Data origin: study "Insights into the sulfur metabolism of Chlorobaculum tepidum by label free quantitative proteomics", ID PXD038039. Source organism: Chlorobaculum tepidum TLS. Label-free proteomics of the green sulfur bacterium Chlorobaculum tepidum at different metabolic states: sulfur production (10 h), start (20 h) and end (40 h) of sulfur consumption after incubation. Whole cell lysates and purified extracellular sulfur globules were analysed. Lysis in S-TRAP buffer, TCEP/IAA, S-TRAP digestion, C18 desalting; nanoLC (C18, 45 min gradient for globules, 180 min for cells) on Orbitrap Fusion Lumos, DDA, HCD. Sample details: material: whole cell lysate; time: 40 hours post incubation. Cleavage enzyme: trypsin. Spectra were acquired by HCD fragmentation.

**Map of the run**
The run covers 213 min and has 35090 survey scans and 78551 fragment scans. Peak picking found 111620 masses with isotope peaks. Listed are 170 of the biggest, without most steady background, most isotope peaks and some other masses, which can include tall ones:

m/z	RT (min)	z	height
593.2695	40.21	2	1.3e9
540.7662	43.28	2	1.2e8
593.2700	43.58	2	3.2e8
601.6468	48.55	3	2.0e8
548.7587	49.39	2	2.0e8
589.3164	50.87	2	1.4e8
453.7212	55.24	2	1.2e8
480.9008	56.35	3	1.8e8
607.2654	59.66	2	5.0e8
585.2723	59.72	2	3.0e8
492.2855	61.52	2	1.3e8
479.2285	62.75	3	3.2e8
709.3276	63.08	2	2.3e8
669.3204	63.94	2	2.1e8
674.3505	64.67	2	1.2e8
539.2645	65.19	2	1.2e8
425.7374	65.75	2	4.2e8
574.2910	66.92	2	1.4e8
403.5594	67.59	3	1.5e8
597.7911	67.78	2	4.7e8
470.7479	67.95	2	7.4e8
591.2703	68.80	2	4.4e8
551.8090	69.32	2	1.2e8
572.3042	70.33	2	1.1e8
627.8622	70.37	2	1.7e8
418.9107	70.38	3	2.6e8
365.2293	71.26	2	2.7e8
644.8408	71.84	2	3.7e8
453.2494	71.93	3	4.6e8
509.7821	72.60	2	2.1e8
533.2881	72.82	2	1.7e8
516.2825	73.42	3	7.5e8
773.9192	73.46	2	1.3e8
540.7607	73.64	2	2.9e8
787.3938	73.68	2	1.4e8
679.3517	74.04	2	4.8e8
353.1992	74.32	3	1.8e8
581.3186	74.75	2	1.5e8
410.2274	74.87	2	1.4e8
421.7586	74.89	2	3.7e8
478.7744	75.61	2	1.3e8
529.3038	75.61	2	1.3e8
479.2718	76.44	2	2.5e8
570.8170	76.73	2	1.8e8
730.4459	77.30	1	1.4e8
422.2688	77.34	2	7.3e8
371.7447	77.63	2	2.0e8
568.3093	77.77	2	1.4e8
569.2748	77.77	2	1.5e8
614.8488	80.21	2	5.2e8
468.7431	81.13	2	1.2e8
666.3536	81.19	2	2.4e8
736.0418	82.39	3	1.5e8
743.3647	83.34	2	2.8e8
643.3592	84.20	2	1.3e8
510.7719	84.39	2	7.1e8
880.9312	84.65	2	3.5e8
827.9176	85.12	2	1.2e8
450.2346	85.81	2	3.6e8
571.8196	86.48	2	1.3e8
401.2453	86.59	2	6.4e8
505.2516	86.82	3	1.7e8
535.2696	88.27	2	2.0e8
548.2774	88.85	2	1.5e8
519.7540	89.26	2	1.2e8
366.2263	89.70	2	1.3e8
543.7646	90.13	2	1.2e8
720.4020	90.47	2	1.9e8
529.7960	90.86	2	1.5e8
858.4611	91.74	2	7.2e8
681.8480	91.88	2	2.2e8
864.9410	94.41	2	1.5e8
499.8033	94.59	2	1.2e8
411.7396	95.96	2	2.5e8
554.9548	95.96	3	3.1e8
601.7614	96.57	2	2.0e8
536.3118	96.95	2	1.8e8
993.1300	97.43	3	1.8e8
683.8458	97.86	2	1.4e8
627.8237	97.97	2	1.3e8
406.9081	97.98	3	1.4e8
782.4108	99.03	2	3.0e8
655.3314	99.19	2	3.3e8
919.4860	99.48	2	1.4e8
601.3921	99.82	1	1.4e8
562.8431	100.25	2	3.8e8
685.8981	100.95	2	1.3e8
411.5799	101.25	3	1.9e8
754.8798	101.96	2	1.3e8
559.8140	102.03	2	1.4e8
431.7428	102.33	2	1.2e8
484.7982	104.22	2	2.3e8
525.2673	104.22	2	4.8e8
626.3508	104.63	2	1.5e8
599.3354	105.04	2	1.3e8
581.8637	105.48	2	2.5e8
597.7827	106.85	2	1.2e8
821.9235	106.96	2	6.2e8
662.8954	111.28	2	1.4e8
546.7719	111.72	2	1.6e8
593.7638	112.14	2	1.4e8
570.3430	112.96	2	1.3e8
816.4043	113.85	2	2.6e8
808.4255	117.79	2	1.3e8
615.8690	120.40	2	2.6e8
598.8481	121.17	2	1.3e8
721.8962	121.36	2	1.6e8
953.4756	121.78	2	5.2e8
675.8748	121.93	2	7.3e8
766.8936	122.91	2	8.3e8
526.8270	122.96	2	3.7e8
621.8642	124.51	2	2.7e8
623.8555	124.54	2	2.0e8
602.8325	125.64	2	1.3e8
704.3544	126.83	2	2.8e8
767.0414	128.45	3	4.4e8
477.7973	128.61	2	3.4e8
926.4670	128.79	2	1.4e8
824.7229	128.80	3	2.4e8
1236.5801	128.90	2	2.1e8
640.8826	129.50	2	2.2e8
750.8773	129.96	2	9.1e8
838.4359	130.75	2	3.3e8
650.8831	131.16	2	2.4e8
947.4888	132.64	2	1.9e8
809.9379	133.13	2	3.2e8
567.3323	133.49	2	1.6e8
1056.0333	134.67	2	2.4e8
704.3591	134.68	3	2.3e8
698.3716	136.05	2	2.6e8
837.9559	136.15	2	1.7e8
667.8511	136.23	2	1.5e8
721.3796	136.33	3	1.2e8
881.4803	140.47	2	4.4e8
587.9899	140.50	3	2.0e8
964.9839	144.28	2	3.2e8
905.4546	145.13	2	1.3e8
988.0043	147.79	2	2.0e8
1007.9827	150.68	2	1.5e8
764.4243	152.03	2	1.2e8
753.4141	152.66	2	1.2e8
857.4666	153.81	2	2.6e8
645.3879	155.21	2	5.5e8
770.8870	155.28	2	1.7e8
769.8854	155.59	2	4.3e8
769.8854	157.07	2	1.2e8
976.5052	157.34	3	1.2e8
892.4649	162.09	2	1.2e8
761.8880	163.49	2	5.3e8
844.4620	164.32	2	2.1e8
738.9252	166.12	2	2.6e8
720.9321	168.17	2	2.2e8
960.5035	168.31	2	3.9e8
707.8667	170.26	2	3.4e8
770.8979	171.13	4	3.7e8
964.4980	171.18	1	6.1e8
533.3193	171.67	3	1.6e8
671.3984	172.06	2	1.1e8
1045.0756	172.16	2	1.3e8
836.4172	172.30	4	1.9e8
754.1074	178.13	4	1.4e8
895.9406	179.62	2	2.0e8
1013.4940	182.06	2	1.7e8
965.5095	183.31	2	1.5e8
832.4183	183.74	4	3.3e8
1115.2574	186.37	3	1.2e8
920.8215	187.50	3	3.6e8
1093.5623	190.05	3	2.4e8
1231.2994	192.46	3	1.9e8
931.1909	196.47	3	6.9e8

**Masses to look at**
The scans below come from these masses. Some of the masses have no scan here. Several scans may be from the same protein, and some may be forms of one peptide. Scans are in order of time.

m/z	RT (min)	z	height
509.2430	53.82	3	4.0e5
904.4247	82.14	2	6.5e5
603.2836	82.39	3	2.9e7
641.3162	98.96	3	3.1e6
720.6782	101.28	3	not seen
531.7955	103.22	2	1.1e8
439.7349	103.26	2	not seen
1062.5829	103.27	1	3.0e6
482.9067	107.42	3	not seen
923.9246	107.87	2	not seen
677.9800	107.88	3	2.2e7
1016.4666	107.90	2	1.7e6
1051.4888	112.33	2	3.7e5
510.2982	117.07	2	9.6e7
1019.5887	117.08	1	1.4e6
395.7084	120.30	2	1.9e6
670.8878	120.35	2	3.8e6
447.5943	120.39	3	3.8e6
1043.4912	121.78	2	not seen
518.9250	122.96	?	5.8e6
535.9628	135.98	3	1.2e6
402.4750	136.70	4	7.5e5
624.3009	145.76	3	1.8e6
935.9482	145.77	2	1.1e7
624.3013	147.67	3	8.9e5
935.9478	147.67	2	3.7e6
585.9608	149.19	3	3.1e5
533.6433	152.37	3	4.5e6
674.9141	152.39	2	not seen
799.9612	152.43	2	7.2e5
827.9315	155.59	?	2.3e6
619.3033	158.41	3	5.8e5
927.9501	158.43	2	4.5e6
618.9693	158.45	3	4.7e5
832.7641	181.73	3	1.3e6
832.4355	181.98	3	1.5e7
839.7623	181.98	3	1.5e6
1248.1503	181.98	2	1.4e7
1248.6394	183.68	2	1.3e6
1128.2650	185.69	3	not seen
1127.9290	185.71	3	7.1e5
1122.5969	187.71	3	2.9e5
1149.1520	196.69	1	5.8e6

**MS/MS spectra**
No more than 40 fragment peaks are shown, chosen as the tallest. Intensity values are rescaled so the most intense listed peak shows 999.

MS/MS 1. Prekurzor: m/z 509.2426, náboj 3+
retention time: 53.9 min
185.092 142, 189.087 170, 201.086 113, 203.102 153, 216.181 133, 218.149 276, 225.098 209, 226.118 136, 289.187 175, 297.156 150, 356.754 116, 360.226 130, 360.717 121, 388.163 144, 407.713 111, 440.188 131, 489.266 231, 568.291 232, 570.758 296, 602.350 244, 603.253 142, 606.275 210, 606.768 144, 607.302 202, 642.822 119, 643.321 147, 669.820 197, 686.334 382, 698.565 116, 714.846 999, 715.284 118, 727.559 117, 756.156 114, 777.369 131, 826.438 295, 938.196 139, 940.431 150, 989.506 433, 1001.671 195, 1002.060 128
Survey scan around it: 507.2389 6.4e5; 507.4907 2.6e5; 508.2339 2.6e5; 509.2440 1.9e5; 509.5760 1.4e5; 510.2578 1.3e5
Candidate sequences: unidentified
Several fragments fit a peptide of similar m/z: VGSASHYSHLEAAAK, charge 3, m/z 509.92; its peaks: y2 218.149, y3 289.187, y4 360.226, y5 489.266, y6 602.350, y8 826.438, y9 989.506

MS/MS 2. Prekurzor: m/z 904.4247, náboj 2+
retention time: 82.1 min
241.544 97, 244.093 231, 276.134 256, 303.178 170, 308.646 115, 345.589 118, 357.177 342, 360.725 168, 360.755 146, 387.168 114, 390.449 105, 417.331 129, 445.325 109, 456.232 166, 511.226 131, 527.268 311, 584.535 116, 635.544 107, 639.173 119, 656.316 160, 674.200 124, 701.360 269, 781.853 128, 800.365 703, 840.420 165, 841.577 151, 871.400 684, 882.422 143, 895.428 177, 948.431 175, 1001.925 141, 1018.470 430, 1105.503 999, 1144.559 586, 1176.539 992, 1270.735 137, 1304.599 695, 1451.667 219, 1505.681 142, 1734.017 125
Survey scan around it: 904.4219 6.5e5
Candidate sequences: {"LDQFQASFAGSEAGHSR": "99%"}
Ion assignments:
y4 456.232
y5 527.268
y6 656.316
y8 800.365
y9 871.400
y10 1018.470
y11 1105.503
y12 1176.539
y13 1304.599
y14 1451.667
b3 357.177
y15-NH3^2+ 781.853
internal DQ 244.093
internal QF 276.134

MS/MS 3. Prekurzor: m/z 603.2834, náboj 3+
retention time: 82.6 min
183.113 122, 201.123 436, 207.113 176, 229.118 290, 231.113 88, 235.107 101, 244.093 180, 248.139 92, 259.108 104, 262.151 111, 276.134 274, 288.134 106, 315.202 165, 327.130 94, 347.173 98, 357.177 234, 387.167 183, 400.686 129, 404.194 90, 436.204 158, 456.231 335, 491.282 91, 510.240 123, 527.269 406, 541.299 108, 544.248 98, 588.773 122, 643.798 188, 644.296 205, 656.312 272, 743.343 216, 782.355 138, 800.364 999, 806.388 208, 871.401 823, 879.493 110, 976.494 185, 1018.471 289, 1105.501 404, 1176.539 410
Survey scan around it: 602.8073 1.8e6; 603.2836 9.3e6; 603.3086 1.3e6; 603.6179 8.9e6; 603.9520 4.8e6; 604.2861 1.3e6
The same neutral mass as scan 2, in a different charge state. The peaks in common include that scan's y4, y5, y6, y8, y9, y10, y11 and y12.
Candidate sequences: {"LDQFQASFAGSEAGHSR": "99%"}
Ion assignments:
y2 262.151
y4 456.231
y5 527.269
y6 656.312
y7 743.343
y8 800.364
y8^2+ 400.686
y9 871.401
y9^2+ 436.204
y10 1018.471
y11 1105.501
y12 1176.539
y12^2+ 588.773
b2 229.118
b3 357.177
y5-NH3 510.240
y8-H2O 782.355
y11-H2O^2+ 544.248
y13-H2O^2+ 643.798
a2 201.123
internal SF-CO 207.113
internal SF 235.107
internal DQ 244.093
internal QF-CO 248.139
internal QF 276.134
internal FQA 347.173
internal QFQ 404.194
y13-H2O^2+ isotope 644.296

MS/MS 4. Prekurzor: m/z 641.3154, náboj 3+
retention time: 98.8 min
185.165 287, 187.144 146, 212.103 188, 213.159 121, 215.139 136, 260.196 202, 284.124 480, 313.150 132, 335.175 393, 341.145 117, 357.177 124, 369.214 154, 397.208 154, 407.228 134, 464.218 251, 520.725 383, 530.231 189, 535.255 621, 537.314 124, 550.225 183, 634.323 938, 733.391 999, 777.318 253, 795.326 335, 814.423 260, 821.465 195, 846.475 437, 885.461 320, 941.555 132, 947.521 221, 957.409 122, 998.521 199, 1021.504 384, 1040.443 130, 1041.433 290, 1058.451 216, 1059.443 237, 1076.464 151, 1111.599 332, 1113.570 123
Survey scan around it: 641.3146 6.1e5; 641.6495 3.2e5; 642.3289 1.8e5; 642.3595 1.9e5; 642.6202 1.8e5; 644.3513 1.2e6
Candidate sequences: {"QSDVHSGTYTIVVAEGMK": "90%"}
Ion assignments:
y3 335.175
y4 464.218
y5 535.255
y6 634.323
y7 733.391
y8 846.475
y9 947.521
b10 1076.464
b5-NH3 550.225
b8-NH3 795.326
b9-H2O 957.409
b10-H2O 1058.451
b10-NH3 1059.443
internal IV-CO 185.165
internal TI-CO 187.144
internal IV 213.159
internal TI 215.139
internal VAEG 357.177

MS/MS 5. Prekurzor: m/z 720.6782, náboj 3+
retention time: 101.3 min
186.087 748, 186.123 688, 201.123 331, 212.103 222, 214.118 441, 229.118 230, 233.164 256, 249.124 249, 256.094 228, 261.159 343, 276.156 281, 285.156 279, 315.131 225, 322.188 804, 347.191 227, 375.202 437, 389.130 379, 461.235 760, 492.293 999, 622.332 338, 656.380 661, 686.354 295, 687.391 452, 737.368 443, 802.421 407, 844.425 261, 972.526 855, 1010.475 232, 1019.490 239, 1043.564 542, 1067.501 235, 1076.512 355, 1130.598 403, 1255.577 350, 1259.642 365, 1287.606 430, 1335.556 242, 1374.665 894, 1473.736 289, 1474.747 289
Candidate sequences: {"NADGTDIVDESAGIDAFGHKK": "90%"}
Ion assignments:
y6 687.391
y7 802.421
y9 972.526
y10 1043.564
y11 1130.598
y12 1259.642
y13 1374.665
y14 1473.736
y14^2+ 737.368
b2 186.087
internal DGTD 389.130
y14 isotope 1474.747

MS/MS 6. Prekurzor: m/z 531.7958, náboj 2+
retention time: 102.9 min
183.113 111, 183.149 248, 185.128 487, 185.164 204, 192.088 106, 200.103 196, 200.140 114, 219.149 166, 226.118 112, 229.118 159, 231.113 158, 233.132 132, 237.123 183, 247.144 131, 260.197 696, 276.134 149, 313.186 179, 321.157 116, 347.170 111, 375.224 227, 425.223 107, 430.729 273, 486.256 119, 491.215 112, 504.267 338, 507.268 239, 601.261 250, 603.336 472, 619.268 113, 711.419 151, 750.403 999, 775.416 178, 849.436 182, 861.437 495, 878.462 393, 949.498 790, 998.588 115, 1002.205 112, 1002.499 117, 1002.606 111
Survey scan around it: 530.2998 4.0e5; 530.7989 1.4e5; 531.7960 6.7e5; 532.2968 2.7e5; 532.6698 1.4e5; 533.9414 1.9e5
Candidate sequences: {"IAQFVEDLK": "99%"}
Ion assignments:
y2 260.197
y3 375.224
y4 504.267
y5 603.336
y6 750.403
y7 878.462
y8 949.498
b2 185.128
b3 313.186
y4-H2O 486.256
y7-NH3 861.437
y7-H2O^2+ 430.729
internal AQ 200.103
internal FV-CO 219.149
internal VE 229.118
internal FV 247.144
internal QF 276.134
internal AQF 347.170
internal FVED 491.215

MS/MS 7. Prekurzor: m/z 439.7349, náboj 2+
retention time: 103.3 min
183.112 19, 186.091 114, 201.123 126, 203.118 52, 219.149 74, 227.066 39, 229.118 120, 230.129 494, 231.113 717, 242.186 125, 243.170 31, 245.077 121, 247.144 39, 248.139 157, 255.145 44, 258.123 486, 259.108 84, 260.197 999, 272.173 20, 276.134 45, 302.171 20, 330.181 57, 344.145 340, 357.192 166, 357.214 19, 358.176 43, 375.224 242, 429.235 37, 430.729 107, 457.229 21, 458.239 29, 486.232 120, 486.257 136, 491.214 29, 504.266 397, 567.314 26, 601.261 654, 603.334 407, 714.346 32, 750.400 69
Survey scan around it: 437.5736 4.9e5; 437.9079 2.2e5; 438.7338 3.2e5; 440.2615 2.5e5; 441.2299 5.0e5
Against scan 6, this peptide measures about 184.12 Da lighter. Shared peaks include that scan's y2, y3, y4, y5 and y6.
Candidate sequences: {"QFVEDLK": "99%"}
Ion assignments:
y2 260.197
y3 375.224
y4 504.266
y5 603.334
y5^2+ 302.171
y6 750.400
b2 276.134
y2-H2O 242.186
y2-NH3 243.170
y3-H2O 357.214
y4-H2O 486.257
b2-H2O 258.123
b2-NH3 259.108
b3-H2O 357.192
b3-NH3 358.176
b4-H2O 486.232
b5-H2O 601.261
b6-H2O 714.346
a2 248.139
precursor-H2O^2+ 430.729
internal VE-CO 201.123
internal FV-CO 219.149
internal ED-H2O 227.066
internal VE 229.118
internal ED 245.077
internal FV 247.144
internal VED 344.145
internal VEDL 457.229
internal FVED 491.214

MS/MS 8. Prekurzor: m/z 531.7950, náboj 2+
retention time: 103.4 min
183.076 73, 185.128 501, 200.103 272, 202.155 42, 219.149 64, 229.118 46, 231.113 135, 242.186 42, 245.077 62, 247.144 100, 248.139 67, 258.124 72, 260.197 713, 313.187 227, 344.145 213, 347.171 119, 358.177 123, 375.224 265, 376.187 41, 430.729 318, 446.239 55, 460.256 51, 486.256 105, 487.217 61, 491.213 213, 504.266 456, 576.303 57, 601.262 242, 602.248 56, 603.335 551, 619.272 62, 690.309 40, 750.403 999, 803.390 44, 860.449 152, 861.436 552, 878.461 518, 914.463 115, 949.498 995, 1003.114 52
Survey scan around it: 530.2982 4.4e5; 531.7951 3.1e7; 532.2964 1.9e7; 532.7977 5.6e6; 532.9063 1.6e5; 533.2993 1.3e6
The same precursor as scan 6. Recurring here: scan 6's b3, y2, y3, y4, y5, y6, y7 and y8.
Candidate sequences: {"IAQFVEDLK": "99%"}
Ion assignments:
y2 260.197
y3 375.224
y4 504.266
y5 603.335
y6 750.403
y7 878.461
y8 949.498
b2 185.128
b3 313.187
b4 460.256
b7 803.390
y2-H2O 242.186
y4-H2O 486.256
y7-H2O 860.449
y7-NH3 861.436
y7-H2O^2+ 430.729
internal AQ 200.103
internal FV-CO 219.149
internal VE 229.118
internal ED 245.077
internal FV 247.144
internal VED 344.145
internal AQF 347.171
internal FVE-H2O 358.177
internal FVE 376.187
internal AQFV 446.239
internal FVED 491.213

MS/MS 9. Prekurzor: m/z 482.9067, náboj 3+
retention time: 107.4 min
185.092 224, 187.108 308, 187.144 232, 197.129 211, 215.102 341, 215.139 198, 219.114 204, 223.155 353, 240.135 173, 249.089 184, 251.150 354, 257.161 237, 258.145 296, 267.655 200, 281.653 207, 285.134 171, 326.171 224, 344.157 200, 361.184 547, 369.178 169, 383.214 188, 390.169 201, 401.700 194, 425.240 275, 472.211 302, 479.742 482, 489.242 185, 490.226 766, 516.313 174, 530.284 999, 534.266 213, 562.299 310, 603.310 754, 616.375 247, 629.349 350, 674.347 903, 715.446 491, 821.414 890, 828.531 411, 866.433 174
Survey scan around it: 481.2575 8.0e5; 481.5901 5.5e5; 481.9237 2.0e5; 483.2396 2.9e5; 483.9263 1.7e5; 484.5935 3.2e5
Candidate sequences: {"M(ox)ELVHFAIEGER": "99%"}
Ion assignments:
y3 361.184
y4 490.226
y5 603.310
y6 674.347
y7 821.414
y8^2+ 479.742
b3 390.169
b4 489.242
y3-NH3 344.157
y4-H2O 472.211
b3-CH4SO 326.171
b4-CH4SO 425.240
b5-CH4SO 562.299
a2 249.089

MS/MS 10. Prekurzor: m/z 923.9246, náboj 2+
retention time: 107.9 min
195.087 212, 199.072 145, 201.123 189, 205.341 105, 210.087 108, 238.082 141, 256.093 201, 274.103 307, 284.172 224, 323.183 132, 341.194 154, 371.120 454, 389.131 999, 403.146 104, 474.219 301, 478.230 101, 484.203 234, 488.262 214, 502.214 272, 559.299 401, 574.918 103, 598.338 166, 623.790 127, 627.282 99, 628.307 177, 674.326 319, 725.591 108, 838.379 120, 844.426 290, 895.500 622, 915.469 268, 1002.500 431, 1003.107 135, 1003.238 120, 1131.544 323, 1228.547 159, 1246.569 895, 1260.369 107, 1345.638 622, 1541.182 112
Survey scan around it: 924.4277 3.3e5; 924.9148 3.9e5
Candidate sequences: {"DGTDIVDESAGIDAFGHK": "99%"}
Ion assignments:
y2 284.172
y3 341.194
y4 488.262
y5 559.299
y6 674.326
y8 844.426
y9 915.469
y10 1002.500
y11 1131.544
y12 1246.569
y12^2+ 623.790
y13 1345.638
b3 274.103
b4 389.131
b5 502.214
y3-H2O 323.183
b3-H2O 256.093
b4-H2O 371.120
b5-H2O 484.203
a5 474.219
internal GH 195.087
internal DESA 403.146

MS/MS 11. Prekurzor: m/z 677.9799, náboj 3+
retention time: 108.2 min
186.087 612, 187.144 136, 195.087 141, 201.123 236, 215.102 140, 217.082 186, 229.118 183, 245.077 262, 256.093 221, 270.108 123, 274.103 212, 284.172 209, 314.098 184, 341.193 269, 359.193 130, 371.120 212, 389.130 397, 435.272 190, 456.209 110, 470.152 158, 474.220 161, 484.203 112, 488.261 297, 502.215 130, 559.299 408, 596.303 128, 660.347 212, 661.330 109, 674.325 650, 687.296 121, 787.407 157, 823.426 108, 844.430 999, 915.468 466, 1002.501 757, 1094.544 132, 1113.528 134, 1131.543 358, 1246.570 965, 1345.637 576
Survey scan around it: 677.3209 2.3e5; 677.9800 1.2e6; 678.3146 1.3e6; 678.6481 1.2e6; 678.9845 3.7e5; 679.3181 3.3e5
Compared with scan 5, this peptide measures about 128.09 Da lighter. Shared peaks include scan 5's b2. Moved by the same mass: that scan's y6 to 559.299 (y5 here), y7 to 674.325 (y6 here), y9 to 844.430 (y8 here), y10 to 915.468 (y9 here), y11 to 1002.501 (y10 here).
Candidate sequences: {"NADGTDIVDESAGIDAFGHK": "99%"}
Ion assignments:
y2 284.172
y3 341.193
y4 488.261
y5 559.299
y6 674.325
y7 787.407
y8 844.430
y9 915.468
y10 1002.501
y11 1131.543
y12 1246.570
y13 1345.637
b2 186.087
b7 687.296
y11-H2O 1113.528
internal GH 195.087
internal DI-CO 201.123
internal VD 215.102
internal TD 217.082
internal DI 229.118
internal DE 245.077
internal DGT-H2O 256.093
internal DGT 274.103
internal DGTD 389.130

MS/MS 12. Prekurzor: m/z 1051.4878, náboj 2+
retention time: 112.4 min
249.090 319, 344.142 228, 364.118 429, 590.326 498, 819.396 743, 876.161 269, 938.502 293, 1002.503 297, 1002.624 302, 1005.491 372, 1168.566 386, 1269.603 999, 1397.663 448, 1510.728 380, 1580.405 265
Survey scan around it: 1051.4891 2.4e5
Candidate sequences: {"TM(ox)DLDLQTYSVGGDSTINR": "99%"}
Ion assignments:
y5 590.326
y8 819.396
y10 1005.491
y11 1168.566
y12 1269.603
y13 1397.663
b2 249.090
b3 364.118
internal DLD 344.142

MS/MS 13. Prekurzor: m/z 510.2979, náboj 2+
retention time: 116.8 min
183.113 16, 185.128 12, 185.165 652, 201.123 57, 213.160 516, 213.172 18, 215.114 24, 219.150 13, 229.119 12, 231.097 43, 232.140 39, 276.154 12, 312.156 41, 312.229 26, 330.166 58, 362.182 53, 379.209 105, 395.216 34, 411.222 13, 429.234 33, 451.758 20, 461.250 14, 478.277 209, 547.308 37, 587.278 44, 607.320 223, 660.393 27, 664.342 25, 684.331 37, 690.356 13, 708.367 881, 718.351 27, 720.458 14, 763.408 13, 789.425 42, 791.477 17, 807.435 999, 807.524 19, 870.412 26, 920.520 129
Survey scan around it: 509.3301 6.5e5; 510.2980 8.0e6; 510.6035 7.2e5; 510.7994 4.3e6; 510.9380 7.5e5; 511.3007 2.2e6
Candidate sequences: {"VLVTEVFGR": "99%"}
Ion assignments:
y2 232.140
y3 379.209
y4 478.277
y5 607.320
y6 708.367
y7 807.435
y8 920.520
b2 213.160
b3 312.229
y2-NH3 215.114
y3-NH3 362.182
y4-NH3 461.250
y6-H2O 690.356
y7-H2O 789.425
y7-H2O^2+ 395.216
y8-H2O^2+ 451.758
a2 185.165
internal VT-H2O 183.113
internal VT 201.123
internal EV 229.119
internal TE 231.097
internal VTE-H2O 312.156
internal VTE 330.166
internal VTEV 429.234
Further peaks fit a co-eluting peptide: RVSEDPWIALSEK, charge 3, m/z 510.60; its peaks: y2 276.154, y5 547.308, b5 587.278, y6 660.393, b6 684.331, b7 870.412

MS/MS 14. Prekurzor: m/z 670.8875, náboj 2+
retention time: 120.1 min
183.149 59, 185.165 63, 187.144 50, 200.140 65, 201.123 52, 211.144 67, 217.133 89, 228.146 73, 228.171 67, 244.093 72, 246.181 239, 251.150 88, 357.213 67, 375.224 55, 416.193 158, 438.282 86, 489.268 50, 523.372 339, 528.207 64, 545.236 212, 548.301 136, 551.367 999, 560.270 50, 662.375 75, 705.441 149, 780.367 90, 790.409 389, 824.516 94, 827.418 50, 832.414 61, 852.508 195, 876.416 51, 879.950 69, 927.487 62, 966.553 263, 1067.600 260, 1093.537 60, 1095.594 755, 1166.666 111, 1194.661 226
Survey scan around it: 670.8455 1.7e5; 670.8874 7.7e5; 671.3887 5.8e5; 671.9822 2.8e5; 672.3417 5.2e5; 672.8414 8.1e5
Candidate sequences: {"RAPLIPGFNEVK": "99%"}
Ion assignments:
y2 246.181
y3 375.224
y4 489.268
y7 790.409
b2 228.146
b4 438.282
b5 551.367
b7 705.441
b8 852.508
b9 966.553
b10 1095.594
b10^2+ 548.301
b11 1194.661
y2-H2O 228.171
y3-H2O 357.213
y11-H2O 1166.666
a5 523.372
a8 824.516
a10 1067.600
precursor-NH3^2+ 662.375
internal PL-CO 183.149
internal PL 211.144
internal NE 244.093
internal PGFN 416.193
internal PGFNE 545.236

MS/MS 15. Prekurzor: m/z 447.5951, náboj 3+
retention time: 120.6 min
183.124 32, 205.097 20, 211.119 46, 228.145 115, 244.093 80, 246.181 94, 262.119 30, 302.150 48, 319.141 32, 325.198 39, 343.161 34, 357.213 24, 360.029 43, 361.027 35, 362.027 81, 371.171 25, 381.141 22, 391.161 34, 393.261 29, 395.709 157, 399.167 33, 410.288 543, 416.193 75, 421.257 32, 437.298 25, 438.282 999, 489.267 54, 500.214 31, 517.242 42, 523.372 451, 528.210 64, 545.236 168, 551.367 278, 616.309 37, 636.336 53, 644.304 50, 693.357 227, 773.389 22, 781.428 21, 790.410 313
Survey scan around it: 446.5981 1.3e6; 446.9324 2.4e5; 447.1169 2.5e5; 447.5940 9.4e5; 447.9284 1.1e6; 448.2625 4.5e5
Same neutral mass as scan 14, in a different charge state. Recurring here: scan 14's b2, b4, b5, y2, y4 and y7.
Candidate sequences: {"RAPLIPGFNEVK": "99%"}
Ion assignments:
y2 246.181
y4 489.267
y5 636.336
y6 693.357
y7 790.410
y7^2+ 395.709
b2 228.145
b3 325.198
b4 438.282
b5 551.367
y3-H2O 357.213
y7-NH3 773.389
b2-NH3 211.119
b4-NH3 421.257
a4 410.288
a5 523.372
internal GF 205.097
internal NE 244.093
internal FN 262.119
internal PGF 302.150
internal GFN 319.141
internal NEV 343.161
internal FNE 391.161
internal PGFN 416.193
internal PGFNE 545.236
internal PGFNEV 644.304

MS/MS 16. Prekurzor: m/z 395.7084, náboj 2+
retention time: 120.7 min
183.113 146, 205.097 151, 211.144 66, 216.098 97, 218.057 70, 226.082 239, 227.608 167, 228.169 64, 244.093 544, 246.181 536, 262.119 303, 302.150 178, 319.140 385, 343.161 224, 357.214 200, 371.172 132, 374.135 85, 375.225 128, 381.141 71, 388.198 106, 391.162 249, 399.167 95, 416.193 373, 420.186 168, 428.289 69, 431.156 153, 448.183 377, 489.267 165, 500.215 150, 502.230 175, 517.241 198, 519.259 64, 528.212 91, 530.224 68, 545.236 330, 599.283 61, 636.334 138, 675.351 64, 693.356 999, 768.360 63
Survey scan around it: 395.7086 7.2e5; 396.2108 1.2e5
Against scan 14, the neutral mass is about 550.36 Da lighter. Recurring here: scan 14's y2, y3 and y4. Shifted by that mass: scan 14's b8 to 302.150 (b3 here), b9 to 416.193 (b4 here), b10 to 545.236 (b5 here).
Candidate sequences: {"PGFNEVK": "99%"}
Ion assignments:
y2 246.181
y3 375.225
y4 489.267
y5 636.334
y6 693.356
b3 302.150
b4 416.193
b5 545.236
y2-H2O 228.169
y3-H2O 357.214
y6-H2O 675.351
b4-NH3 399.167
b5-NH3 528.212
a4 388.198
a5 517.241
internal GF 205.097
internal NE-CO 216.098
internal NE-H2O 226.082
internal NE 244.093
internal FN 262.119
internal GFN 319.140
internal NEV 343.161
internal FNE 391.162
internal GFNE 448.183

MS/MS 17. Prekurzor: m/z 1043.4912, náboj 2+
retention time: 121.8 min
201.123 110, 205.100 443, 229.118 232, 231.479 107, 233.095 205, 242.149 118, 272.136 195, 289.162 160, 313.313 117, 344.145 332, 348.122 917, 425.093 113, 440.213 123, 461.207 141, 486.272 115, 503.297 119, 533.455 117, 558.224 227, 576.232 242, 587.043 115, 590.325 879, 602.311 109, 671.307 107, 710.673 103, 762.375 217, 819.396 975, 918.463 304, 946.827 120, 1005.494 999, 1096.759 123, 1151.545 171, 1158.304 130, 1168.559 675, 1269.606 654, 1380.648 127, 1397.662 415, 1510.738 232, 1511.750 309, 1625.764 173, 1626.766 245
Compared with scan 12, the neutral mass is about 15.99 Da lighter. The peaks in common include that scan's y5, y8, y10, y11, y12 and y13. Moved by the same mass: scan 12's b2 to 233.095, b3 to 348.122.
Candidate sequences: {"TMDLDLQTYSVGGDSTINR": "99%"}
Ion assignments:
y2 289.162
y4 503.297
y5 590.325
y7 762.375
y8 819.396
y9 918.463
y10 1005.494
y11 1168.559
y12 1269.606
y13 1397.662
y14 1510.738
y15 1625.764
b2 233.095
b3 348.122
b4 461.207
b5 576.232
y2-NH3 272.136
y4-NH3 486.272
y13-NH3 1380.648
b5-H2O 558.224
b6-H2O 671.307
a2 205.100
internal DL-CO 201.123
internal DL 229.118
internal LQ 242.149
internal DLD 344.145
y14 isotope 1511.750
y15 isotope 1626.766

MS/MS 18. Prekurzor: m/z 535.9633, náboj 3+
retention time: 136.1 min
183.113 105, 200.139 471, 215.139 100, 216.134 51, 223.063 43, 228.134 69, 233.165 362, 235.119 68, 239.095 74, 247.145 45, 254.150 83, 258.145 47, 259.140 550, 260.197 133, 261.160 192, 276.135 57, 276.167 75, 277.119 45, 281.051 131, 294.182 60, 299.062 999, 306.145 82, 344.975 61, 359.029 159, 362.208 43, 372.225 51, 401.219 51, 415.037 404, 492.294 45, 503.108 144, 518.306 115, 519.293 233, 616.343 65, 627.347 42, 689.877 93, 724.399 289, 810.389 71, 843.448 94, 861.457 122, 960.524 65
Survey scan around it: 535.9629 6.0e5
Candidate sequences: {"NLFGTLVHPHTELK": "99%"}
Ion assignments:
y2 260.197
y5 627.347
y6 724.399
y7 861.457
y8 960.524
y11^2+ 616.343
y12^2+ 689.877
b2 228.134
y7-H2O 843.448
a2 200.139
internal FGT 306.145

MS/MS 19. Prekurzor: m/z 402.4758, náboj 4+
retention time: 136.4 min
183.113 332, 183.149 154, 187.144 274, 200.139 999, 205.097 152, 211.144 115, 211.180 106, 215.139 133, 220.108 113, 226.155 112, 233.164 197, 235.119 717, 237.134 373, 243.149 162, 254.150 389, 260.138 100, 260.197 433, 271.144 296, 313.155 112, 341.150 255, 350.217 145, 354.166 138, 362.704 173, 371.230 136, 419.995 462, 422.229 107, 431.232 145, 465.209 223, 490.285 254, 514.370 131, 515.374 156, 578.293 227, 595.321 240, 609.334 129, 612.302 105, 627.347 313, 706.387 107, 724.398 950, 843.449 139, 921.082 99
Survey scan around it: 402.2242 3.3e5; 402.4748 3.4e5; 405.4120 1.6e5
Candidate sequences: {"NLFGTLVHPHTELK at M+1": "90%"}
Ion assignments:
y2 260.197
y4 490.285
y5 627.347
y6 724.398
y6^2+ 362.704
y7^2+ 431.232
y3-H2O 371.230
y4-NH3^2+ 237.134
y6-H2O 706.387
y7-H2O 843.449
y7-H2O^2+ 422.229
a2 200.139
internal TL-CO 187.144
internal FG 205.097
internal TL 215.139
internal HP 235.119
internal LVH 350.217
internal PHTE 465.209
internal PHTEL 578.293

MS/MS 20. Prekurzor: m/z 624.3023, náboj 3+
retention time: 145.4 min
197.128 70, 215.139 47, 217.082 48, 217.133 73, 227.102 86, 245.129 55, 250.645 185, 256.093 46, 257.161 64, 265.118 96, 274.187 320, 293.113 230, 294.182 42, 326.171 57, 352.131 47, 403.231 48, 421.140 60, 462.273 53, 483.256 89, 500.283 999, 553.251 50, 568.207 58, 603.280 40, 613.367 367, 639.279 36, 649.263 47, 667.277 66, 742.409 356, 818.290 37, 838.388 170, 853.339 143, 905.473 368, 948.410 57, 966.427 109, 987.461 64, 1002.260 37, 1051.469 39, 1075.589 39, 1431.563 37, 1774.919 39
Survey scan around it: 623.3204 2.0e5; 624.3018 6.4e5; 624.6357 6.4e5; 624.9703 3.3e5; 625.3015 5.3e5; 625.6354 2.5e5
Candidate sequences: {"DTGM(ox)FVEGIYEIPEVR": "99%"}
Ion assignments:
y2 274.187
y3 403.231
y4 500.283
y4^2+ 250.645
y5 613.367
y6 742.409
y7 905.473
b2 217.082
b4 421.140
b5 568.207
b6 667.277
b8 853.339
b9 966.427
y2-NH3 257.161
y4-NH3 483.256
b3-H2O 256.093
b6-CH4SO 603.280
b6-H2O 649.263
b9-H2O 948.410
a6 639.279
internal PE 227.102
internal YE-CO 265.118
internal YE 293.113
internal PEV 326.171
internal GM(ox)F 352.131

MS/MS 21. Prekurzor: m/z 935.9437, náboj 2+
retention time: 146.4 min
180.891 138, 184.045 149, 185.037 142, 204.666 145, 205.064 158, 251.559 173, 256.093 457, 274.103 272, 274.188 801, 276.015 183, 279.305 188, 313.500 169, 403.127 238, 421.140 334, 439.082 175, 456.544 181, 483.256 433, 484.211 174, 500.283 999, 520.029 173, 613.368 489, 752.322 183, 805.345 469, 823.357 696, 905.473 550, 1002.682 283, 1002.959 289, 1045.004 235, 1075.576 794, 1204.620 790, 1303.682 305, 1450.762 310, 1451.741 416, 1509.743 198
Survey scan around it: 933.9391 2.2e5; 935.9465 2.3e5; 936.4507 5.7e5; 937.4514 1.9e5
The same neutral mass as scan 20, in a different charge state. Shared peaks include that scan's b4, y2, y4, y5 and y7.
Candidate sequences: {"DTGM(ox)FVEGIYEIPEVR": "99%"}
Ion assignments:
y2 274.188
y4 500.283
y5 613.368
y7 905.473
y9 1075.576
y10 1204.620
y11 1303.682
y12 1450.762
b3 274.103
b4 421.140
y4-NH3 483.256
b3-H2O 256.093
b4-H2O 403.127
internal GM(ox) 205.064

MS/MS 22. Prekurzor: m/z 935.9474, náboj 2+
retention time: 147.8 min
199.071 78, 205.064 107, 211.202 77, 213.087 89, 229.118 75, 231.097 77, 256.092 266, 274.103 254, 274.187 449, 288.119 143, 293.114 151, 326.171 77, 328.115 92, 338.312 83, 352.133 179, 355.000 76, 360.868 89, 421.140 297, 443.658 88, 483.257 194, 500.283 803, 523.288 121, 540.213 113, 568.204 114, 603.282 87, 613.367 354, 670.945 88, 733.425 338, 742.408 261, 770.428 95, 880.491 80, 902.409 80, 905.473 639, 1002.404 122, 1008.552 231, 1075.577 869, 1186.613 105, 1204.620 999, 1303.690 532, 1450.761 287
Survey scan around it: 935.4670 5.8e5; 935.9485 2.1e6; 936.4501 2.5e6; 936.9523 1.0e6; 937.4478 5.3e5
The same neutral mass as scan 20, in a different charge state, but 2 min later. Shared peaks include scan 20's b4, b5, y2, y4, y5, y6 and y7.
Candidate sequences: {"DTGM(ox)FVEGIYEIPEVR": "99%"}
Ion assignments:
y2 274.187
y4 500.283
y5 613.367
y6 742.408
y7 905.473
y9 1075.577
y10 1204.620
y11 1303.690
y12 1450.761
b3 274.103
b4 421.140
b5 568.204
y4-NH3 483.257
y10-H2O 1186.613
b2-H2O 199.071
b3-H2O 256.092
a5 540.213
internal GM(ox) 205.064
internal VE 229.118
internal YE 293.114
internal PEV 326.171
internal GM(ox)F 352.133
Further peaks fit a co-eluting peptide: IGETEYGIGAFPIGGYVK, charge 2, m/z 935.98; its peaks: y5 523.288, y7 733.425, y8 880.491, y10 1008.552

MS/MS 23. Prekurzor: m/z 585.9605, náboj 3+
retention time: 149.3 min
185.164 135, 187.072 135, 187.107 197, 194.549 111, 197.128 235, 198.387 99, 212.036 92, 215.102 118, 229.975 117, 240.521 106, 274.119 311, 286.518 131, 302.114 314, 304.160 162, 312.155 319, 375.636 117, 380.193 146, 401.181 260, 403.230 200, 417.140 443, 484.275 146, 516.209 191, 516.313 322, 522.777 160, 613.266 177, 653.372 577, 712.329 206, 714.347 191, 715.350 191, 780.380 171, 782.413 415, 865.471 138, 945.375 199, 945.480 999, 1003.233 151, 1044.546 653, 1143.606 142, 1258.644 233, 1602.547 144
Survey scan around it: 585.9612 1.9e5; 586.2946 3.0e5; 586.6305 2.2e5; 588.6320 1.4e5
Candidate sequences: {"PVDWDVVYEHIVER": "99%"}
Ion assignments:
y2 304.160
y3 403.230
y4 516.313
y5 653.372
y6 782.413
y7 945.480
y8 1044.546
y8^2+ 522.777
y9 1143.606
y10 1258.644
y12^2+ 780.380
b2 197.128
b3 312.155
b5 613.266
b6 712.329
y11-NH3^2+ 714.347
internal VD-CO 187.107
internal VD 215.102
internal DW-CO 274.119
internal DW 302.114
internal EHI 380.193
internal VDW 401.181
internal DWD 417.140
internal VDWD 516.209

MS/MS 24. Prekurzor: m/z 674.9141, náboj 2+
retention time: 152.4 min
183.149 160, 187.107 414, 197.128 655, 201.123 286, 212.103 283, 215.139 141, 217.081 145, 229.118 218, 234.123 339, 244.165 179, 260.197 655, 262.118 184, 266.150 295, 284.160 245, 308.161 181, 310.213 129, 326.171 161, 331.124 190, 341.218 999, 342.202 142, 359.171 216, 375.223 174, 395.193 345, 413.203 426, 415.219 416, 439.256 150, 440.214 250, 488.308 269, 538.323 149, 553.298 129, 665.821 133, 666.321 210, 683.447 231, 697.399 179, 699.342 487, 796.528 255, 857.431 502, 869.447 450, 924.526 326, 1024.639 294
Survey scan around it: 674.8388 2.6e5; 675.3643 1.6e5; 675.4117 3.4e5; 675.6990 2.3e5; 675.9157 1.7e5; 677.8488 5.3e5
Candidate sequences: {"NPLDLITIKPPK": "99%"}
Ion assignments:
y2 244.165
y3 341.218
y6 683.447
y7 796.528
y9 1024.639
b2 212.103
b4 440.214
b5 553.298
b3-NH3 308.161
internal PLD 326.171
internal LDL 342.202
internal PLDL 439.256

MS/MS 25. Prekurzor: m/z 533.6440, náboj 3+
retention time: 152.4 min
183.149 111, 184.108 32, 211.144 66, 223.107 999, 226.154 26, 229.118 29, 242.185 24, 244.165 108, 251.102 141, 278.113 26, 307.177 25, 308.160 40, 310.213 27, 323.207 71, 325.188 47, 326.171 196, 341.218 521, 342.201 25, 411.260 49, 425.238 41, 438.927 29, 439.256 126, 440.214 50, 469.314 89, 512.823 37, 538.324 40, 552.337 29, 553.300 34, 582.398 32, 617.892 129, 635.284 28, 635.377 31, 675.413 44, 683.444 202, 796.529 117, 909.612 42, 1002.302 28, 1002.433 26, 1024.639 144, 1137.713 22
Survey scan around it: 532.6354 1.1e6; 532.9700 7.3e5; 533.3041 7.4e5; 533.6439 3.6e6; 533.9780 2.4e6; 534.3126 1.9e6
Compared with scan 24, the neutral mass is about 250.10 Da heavier. The peaks in common include that scan's y2, y3, y6, y7 and y9.
Candidate sequences: {"SYNPLDLITIKPPK": "99%"}
Ion assignments:
y2 244.165
y3 341.218
y4 469.314
y5 582.398
y6 683.444
y7 796.529
y8 909.612
y9 1024.639
y9^2+ 512.823
y11^2+ 617.892
b2 251.102
y2-H2O 226.154
y3-H2O 323.207
a2 223.107
internal PL-CO 183.149
internal PL 211.144
internal LD 229.118
internal IK 242.185
internal YN 278.113
internal NPL 325.188
internal PLD 326.171
internal LDL 342.201
internal PLDL 439.256
internal NPLD 440.214
internal PLDLI 552.337

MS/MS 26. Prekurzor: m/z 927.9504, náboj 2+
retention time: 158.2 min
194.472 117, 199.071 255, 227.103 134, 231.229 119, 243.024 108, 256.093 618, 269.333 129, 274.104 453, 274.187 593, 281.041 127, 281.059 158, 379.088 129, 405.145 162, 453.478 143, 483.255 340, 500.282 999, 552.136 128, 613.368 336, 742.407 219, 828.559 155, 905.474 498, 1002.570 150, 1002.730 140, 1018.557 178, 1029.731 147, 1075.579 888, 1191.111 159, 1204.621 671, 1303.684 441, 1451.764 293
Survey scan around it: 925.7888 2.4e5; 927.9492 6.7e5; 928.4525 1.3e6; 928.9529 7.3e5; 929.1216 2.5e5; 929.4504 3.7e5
Against scan 21, the neutral mass is about 15.99 Da lighter. Shared peaks include that scan's b3, y2, y4, y5, y7, y9, y10 and y11. Shifted by that mass: that scan's b4 to 405.145.
Candidate sequences: {"DTGMFVEGIYEIPEVR": "99%"}
Ion assignments:
y2 274.187
y4 500.282
y5 613.368
y6 742.407
y7 905.474
y8 1018.557
y9 1075.579
y10 1204.621
y11 1303.684
b3 274.104
b4 405.145
y4-NH3 483.255
b2-H2O 199.071
b3-H2O 256.093
internal PE 227.103

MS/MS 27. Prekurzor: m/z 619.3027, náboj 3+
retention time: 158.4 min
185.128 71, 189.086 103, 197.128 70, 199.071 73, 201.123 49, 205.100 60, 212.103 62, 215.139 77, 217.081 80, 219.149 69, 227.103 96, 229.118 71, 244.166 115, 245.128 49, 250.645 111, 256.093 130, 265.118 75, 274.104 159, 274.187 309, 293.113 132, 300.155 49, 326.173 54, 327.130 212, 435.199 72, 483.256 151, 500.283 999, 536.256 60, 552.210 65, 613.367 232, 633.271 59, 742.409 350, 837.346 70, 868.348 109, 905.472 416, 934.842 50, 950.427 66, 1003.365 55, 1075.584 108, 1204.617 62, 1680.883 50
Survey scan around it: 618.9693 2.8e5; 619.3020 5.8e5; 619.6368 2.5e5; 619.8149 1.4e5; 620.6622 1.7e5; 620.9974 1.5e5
Candidate sequences: {"DTGMFVEGIYEIPEVR at M+1": "99%"}
Ion assignments:
y2 274.187
y4 500.283
y4^2+ 250.645
y5 613.367
y6 742.409
y7 905.472
y9 1075.584
y10 1204.617
b2 217.081
b3 274.104
b5 552.210
b8 837.346
b9 950.427
y4-NH3 483.256
b2-H2O 199.071
b3-H2O 256.093
b6-H2O 633.271
a2 189.086
internal VE-CO 201.123
internal PE 227.103
internal VE 229.118
internal YE-CO 265.118
internal YE 293.113
internal EGI 300.155
internal PEV 326.173

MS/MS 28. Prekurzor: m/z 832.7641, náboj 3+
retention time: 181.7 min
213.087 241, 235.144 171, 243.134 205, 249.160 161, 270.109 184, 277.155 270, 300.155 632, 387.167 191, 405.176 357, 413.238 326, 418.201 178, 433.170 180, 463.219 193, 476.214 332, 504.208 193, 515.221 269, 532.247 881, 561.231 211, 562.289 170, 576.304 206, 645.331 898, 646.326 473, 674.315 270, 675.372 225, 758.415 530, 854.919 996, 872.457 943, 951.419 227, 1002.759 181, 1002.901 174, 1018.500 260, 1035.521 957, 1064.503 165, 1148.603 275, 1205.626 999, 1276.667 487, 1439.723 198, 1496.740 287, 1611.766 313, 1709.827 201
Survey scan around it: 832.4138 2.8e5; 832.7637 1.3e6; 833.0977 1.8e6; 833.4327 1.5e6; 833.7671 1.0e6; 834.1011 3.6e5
Candidate sequences: {"GLELYVIPN(deam)GYAGLYNLLNQDR": "90%"}
Ion assignments:
y3 418.201
y4 532.247
y5 645.331
y6 758.415
y7 872.457
y8 1035.521
y9 1148.603
y10 1205.626
y11 1276.667
y12 1439.723
y13 1496.740
y14 1611.766
y15^2+ 854.919
b3 300.155
b4 413.238
b5 576.304
b6 675.372
y4-NH3 515.221
y8-NH3 1018.500
internal PN(deam) 213.087
internal LE 243.134
internal LY-CO 249.160
internal PN(deam)G 270.109
internal LY 277.155
internal PN(deam)GY 433.170
internal PN(deam)GYA 504.208
internal PN(deam)GYAG 561.231

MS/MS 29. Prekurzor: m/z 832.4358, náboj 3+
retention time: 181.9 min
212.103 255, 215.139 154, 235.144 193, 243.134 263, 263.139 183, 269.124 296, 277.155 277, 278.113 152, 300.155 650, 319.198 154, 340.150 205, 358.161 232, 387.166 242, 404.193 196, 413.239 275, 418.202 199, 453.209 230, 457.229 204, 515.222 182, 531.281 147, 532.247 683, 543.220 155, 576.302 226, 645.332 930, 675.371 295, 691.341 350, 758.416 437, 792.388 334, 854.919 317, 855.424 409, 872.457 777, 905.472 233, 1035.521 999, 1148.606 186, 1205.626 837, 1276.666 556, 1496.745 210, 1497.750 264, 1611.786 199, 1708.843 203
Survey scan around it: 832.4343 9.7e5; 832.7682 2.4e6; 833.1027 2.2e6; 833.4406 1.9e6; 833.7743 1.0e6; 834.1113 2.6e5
Compared with scan 28, this peptide measures about 0.98 Da lighter. The peaks in common include scan 28's y5, y6, y7, y8, y9, y10, y11 and y13.
Candidate sequences: {"GLELYVIPNGYAGLYNLLNQDR": "99%"}
Ion assignments:
y3 418.202
y4 532.247
y5 645.332
y6 758.416
y7 872.457
y8 1035.521
y9 1148.606
y10 1205.626
y11 1276.666
y13 1496.745
b3 300.155
b4 413.239
b5 576.302
b6 675.371
y4-NH3 515.222
y7-NH3 855.424
internal PN 212.103
internal LE-CO 215.139
internal YV-CO 235.144
internal LE 243.134
internal YV 263.139
internal PNG 269.124
internal LY 277.155
internal YN 278.113
y13 isotope 1497.750

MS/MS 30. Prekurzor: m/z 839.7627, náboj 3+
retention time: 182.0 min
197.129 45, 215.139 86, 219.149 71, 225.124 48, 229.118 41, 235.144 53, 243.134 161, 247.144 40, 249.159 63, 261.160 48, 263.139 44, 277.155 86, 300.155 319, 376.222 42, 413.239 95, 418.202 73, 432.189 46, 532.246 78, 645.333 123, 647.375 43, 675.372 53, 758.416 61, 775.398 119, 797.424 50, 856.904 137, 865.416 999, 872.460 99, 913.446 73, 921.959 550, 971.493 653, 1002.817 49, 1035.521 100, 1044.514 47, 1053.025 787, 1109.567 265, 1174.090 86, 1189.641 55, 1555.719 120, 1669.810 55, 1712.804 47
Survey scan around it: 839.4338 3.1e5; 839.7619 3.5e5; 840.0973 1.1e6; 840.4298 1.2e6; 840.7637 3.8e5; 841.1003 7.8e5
Candidate sequences: no peptide assigned

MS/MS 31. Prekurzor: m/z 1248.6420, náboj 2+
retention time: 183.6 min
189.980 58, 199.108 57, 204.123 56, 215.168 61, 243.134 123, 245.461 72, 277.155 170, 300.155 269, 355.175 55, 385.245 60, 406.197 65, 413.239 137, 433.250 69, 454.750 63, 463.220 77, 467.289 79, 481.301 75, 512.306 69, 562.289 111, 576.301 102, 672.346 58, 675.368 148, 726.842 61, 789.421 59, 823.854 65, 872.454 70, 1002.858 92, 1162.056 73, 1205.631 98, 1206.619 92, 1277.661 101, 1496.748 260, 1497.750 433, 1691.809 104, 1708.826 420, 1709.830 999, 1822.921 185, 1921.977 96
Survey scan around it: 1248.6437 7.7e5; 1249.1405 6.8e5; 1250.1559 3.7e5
Same neutral mass as scan 28, at another charge, but 2 min later. Recurring here: that scan's b3, b4, b5, b6, y7, y10 and y13.
Candidate sequences: {"GLELYVIPN(deam)GYAGLYNLLNQDR": "90%"}
Ion assignments:
y7 872.454
y10 1205.631
y13 1496.748
y15 1708.826
b3 300.155
b4 413.239
b5 576.301
b6 675.368
y15-NH3 1691.809
a4 385.245
internal ELY 406.197
y13 isotope 1497.750

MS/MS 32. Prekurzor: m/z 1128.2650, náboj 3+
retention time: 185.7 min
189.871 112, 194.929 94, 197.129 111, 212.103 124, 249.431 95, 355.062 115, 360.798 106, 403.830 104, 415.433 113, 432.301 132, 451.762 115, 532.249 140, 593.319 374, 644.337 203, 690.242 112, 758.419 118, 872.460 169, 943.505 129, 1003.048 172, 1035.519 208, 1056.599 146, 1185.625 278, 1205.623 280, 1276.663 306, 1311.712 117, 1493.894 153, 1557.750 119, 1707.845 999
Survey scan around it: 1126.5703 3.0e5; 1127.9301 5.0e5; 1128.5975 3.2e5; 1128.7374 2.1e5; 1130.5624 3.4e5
Candidate sequences: {"GAALM(ox)ALNKGLELYVIPNGYAGLYNLLNQDR at M+2": "90%"}
Ion assignments:
y4 532.249
y6 758.419
y7 872.460
y8 1035.519
y10 1205.623
y11 1276.663
y15 1707.845
b7 644.337
b10 943.505
b11 1056.599
b12 1185.625
b12^2+ 593.319
internal PN 212.103

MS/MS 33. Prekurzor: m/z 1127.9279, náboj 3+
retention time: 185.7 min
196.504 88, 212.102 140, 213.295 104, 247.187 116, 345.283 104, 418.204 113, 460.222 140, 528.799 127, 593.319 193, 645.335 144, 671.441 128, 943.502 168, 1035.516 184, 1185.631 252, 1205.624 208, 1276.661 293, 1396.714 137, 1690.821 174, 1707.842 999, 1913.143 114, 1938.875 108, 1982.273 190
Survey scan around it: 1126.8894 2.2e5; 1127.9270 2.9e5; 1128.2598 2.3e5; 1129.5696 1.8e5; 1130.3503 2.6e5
Candidate sequences: {"GAALM(ox)ALNKGLELYVIPNGYAGLYNLLNQDR at M+1": "90%"}
Ion assignments:
y3 418.204
y5 645.335
y8 1035.516
y10 1205.624
y11 1276.661
y15 1707.842
b5 460.222
b10 943.502
b11^2+ 528.799
b12 1185.631
b12^2+ 593.319
y15-NH3 1690.821
internal PN 212.102

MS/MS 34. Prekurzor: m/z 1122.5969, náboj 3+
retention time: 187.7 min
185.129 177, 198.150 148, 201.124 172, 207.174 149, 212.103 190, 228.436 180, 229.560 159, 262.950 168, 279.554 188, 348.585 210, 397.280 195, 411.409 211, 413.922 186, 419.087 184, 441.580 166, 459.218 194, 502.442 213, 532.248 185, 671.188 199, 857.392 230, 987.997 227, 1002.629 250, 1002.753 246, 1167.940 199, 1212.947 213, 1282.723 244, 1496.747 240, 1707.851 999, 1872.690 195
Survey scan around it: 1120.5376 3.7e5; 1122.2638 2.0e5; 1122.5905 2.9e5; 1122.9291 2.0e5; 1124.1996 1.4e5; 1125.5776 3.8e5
Candidate sequences: {"GAALMALNKGLELYVIPNGYAGLYNLLNQDR at M+1": "60%"}
Ion assignments:
y4 532.248
y13 1496.747
y15 1707.851
b13 1282.723

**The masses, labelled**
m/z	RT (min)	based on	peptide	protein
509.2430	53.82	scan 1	no label	-
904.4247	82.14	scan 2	LDQFQASFAGSEAGHSR	pfk-1
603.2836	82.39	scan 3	LDQFQASFAGSEAGHSR	pfk-1
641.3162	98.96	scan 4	QSDVHSGTYTIVVAEGMK	pfk-1
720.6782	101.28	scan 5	NADGTDIVDESAGIDAFGHKK	pfk-1
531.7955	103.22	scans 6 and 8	IAQFVEDLK	pfk-1
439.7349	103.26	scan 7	QFVEDLK	pfk-1
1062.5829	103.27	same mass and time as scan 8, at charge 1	IAQFVEDLK	pfk-1
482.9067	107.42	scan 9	M(ox)ELVHFAIEGER	thrB
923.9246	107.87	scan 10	DGTDIVDESAGIDAFGHK	pfk-1
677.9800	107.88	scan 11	NADGTDIVDESAGIDAFGHK	pfk-1
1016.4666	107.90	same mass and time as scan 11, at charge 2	NADGTDIVDESAGIDAFGHK	pfk-1
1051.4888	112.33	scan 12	TM(ox)DLDLQTYSVGGDSTINR	pfk-1
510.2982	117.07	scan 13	VLVTEVFGR	pfk-1
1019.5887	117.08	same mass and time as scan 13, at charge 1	VLVTEVFGR	pfk-1
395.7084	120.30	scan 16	PGFNEVK	thrB
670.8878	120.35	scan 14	RAPLIPGFNEVK	thrB
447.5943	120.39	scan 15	RAPLIPGFNEVK	thrB
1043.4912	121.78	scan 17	TMDLDLQTYSVGGDSTINR	pfk-1
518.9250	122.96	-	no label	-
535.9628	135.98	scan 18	NLFGTLVHPHTELK	thrB
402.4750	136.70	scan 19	NLFGTLVHPHTELK at M+1	thrB
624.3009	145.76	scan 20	DTGM(ox)FVEGIYEIPEVR	pfk-1
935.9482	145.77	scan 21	DTGM(ox)FVEGIYEIPEVR	pfk-1
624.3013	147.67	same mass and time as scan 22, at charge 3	DTGM(ox)FVEGIYEIPEVR	pfk-1
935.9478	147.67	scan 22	DTGM(ox)FVEGIYEIPEVR	pfk-1
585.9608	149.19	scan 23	PVDWDVVYEHIVER	pfk-1
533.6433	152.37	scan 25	SYNPLDLITIKPPK	thrB
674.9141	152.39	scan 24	NPLDLITIKPPK	thrB
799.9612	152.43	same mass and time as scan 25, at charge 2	SYNPLDLITIKPPK	thrB
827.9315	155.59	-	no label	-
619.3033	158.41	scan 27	DTGMFVEGIYEIPEVR at M+1	pfk-1
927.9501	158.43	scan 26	DTGMFVEGIYEIPEVR	pfk-1
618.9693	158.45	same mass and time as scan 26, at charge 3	DTGMFVEGIYEIPEVR	pfk-1
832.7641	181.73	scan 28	GLELYVIPN(deam)GYAGLYNLLNQDR	pfk-1
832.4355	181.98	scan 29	GLELYVIPNGYAGLYNLLNQDR	pfk-1
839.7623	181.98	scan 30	no label	-
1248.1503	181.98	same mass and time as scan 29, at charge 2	GLELYVIPNGYAGLYNLLNQDR	pfk-1
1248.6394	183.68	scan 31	GLELYVIPN(deam)GYAGLYNLLNQDR	pfk-1
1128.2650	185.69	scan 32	GAALM(ox)ALNKGLELYVIPNGYAGLYNLLNQDR at M+2	pfk-1
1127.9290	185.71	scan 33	GAALM(ox)ALNKGLELYVIPNGYAGLYNLLNQDR at M+1	pfk-1
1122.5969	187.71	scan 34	GAALMALNKGLELYVIPNGYAGLYNLLNQDR at M+1 (uncertain)	pfk-1, if the peptide is right
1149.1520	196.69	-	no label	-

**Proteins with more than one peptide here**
- Scans 2, 3, 4, 5, 6, 7, 8, 10, 11, 12, 13, 17, 20, 21, 22, 23, 26, 27, 28, 29, 31, 32 and 33: 13 peptides of Phosphofructokinase (pfk-1, Q8KC23). These scans cover residues 22-52, 61-77, 132-159, 168-176, 200-213, 220-258 and 286-301 of its 401 residues. Scan 34 may belong here too.
- Scans 9, 14, 15, 16, 18, 19, 24 and 25: 6 peptides of Homoserine kinase (thrB, Q8KAW7). These scans cover residues 130-141, 165-192 and 244-255 of its 324 residues.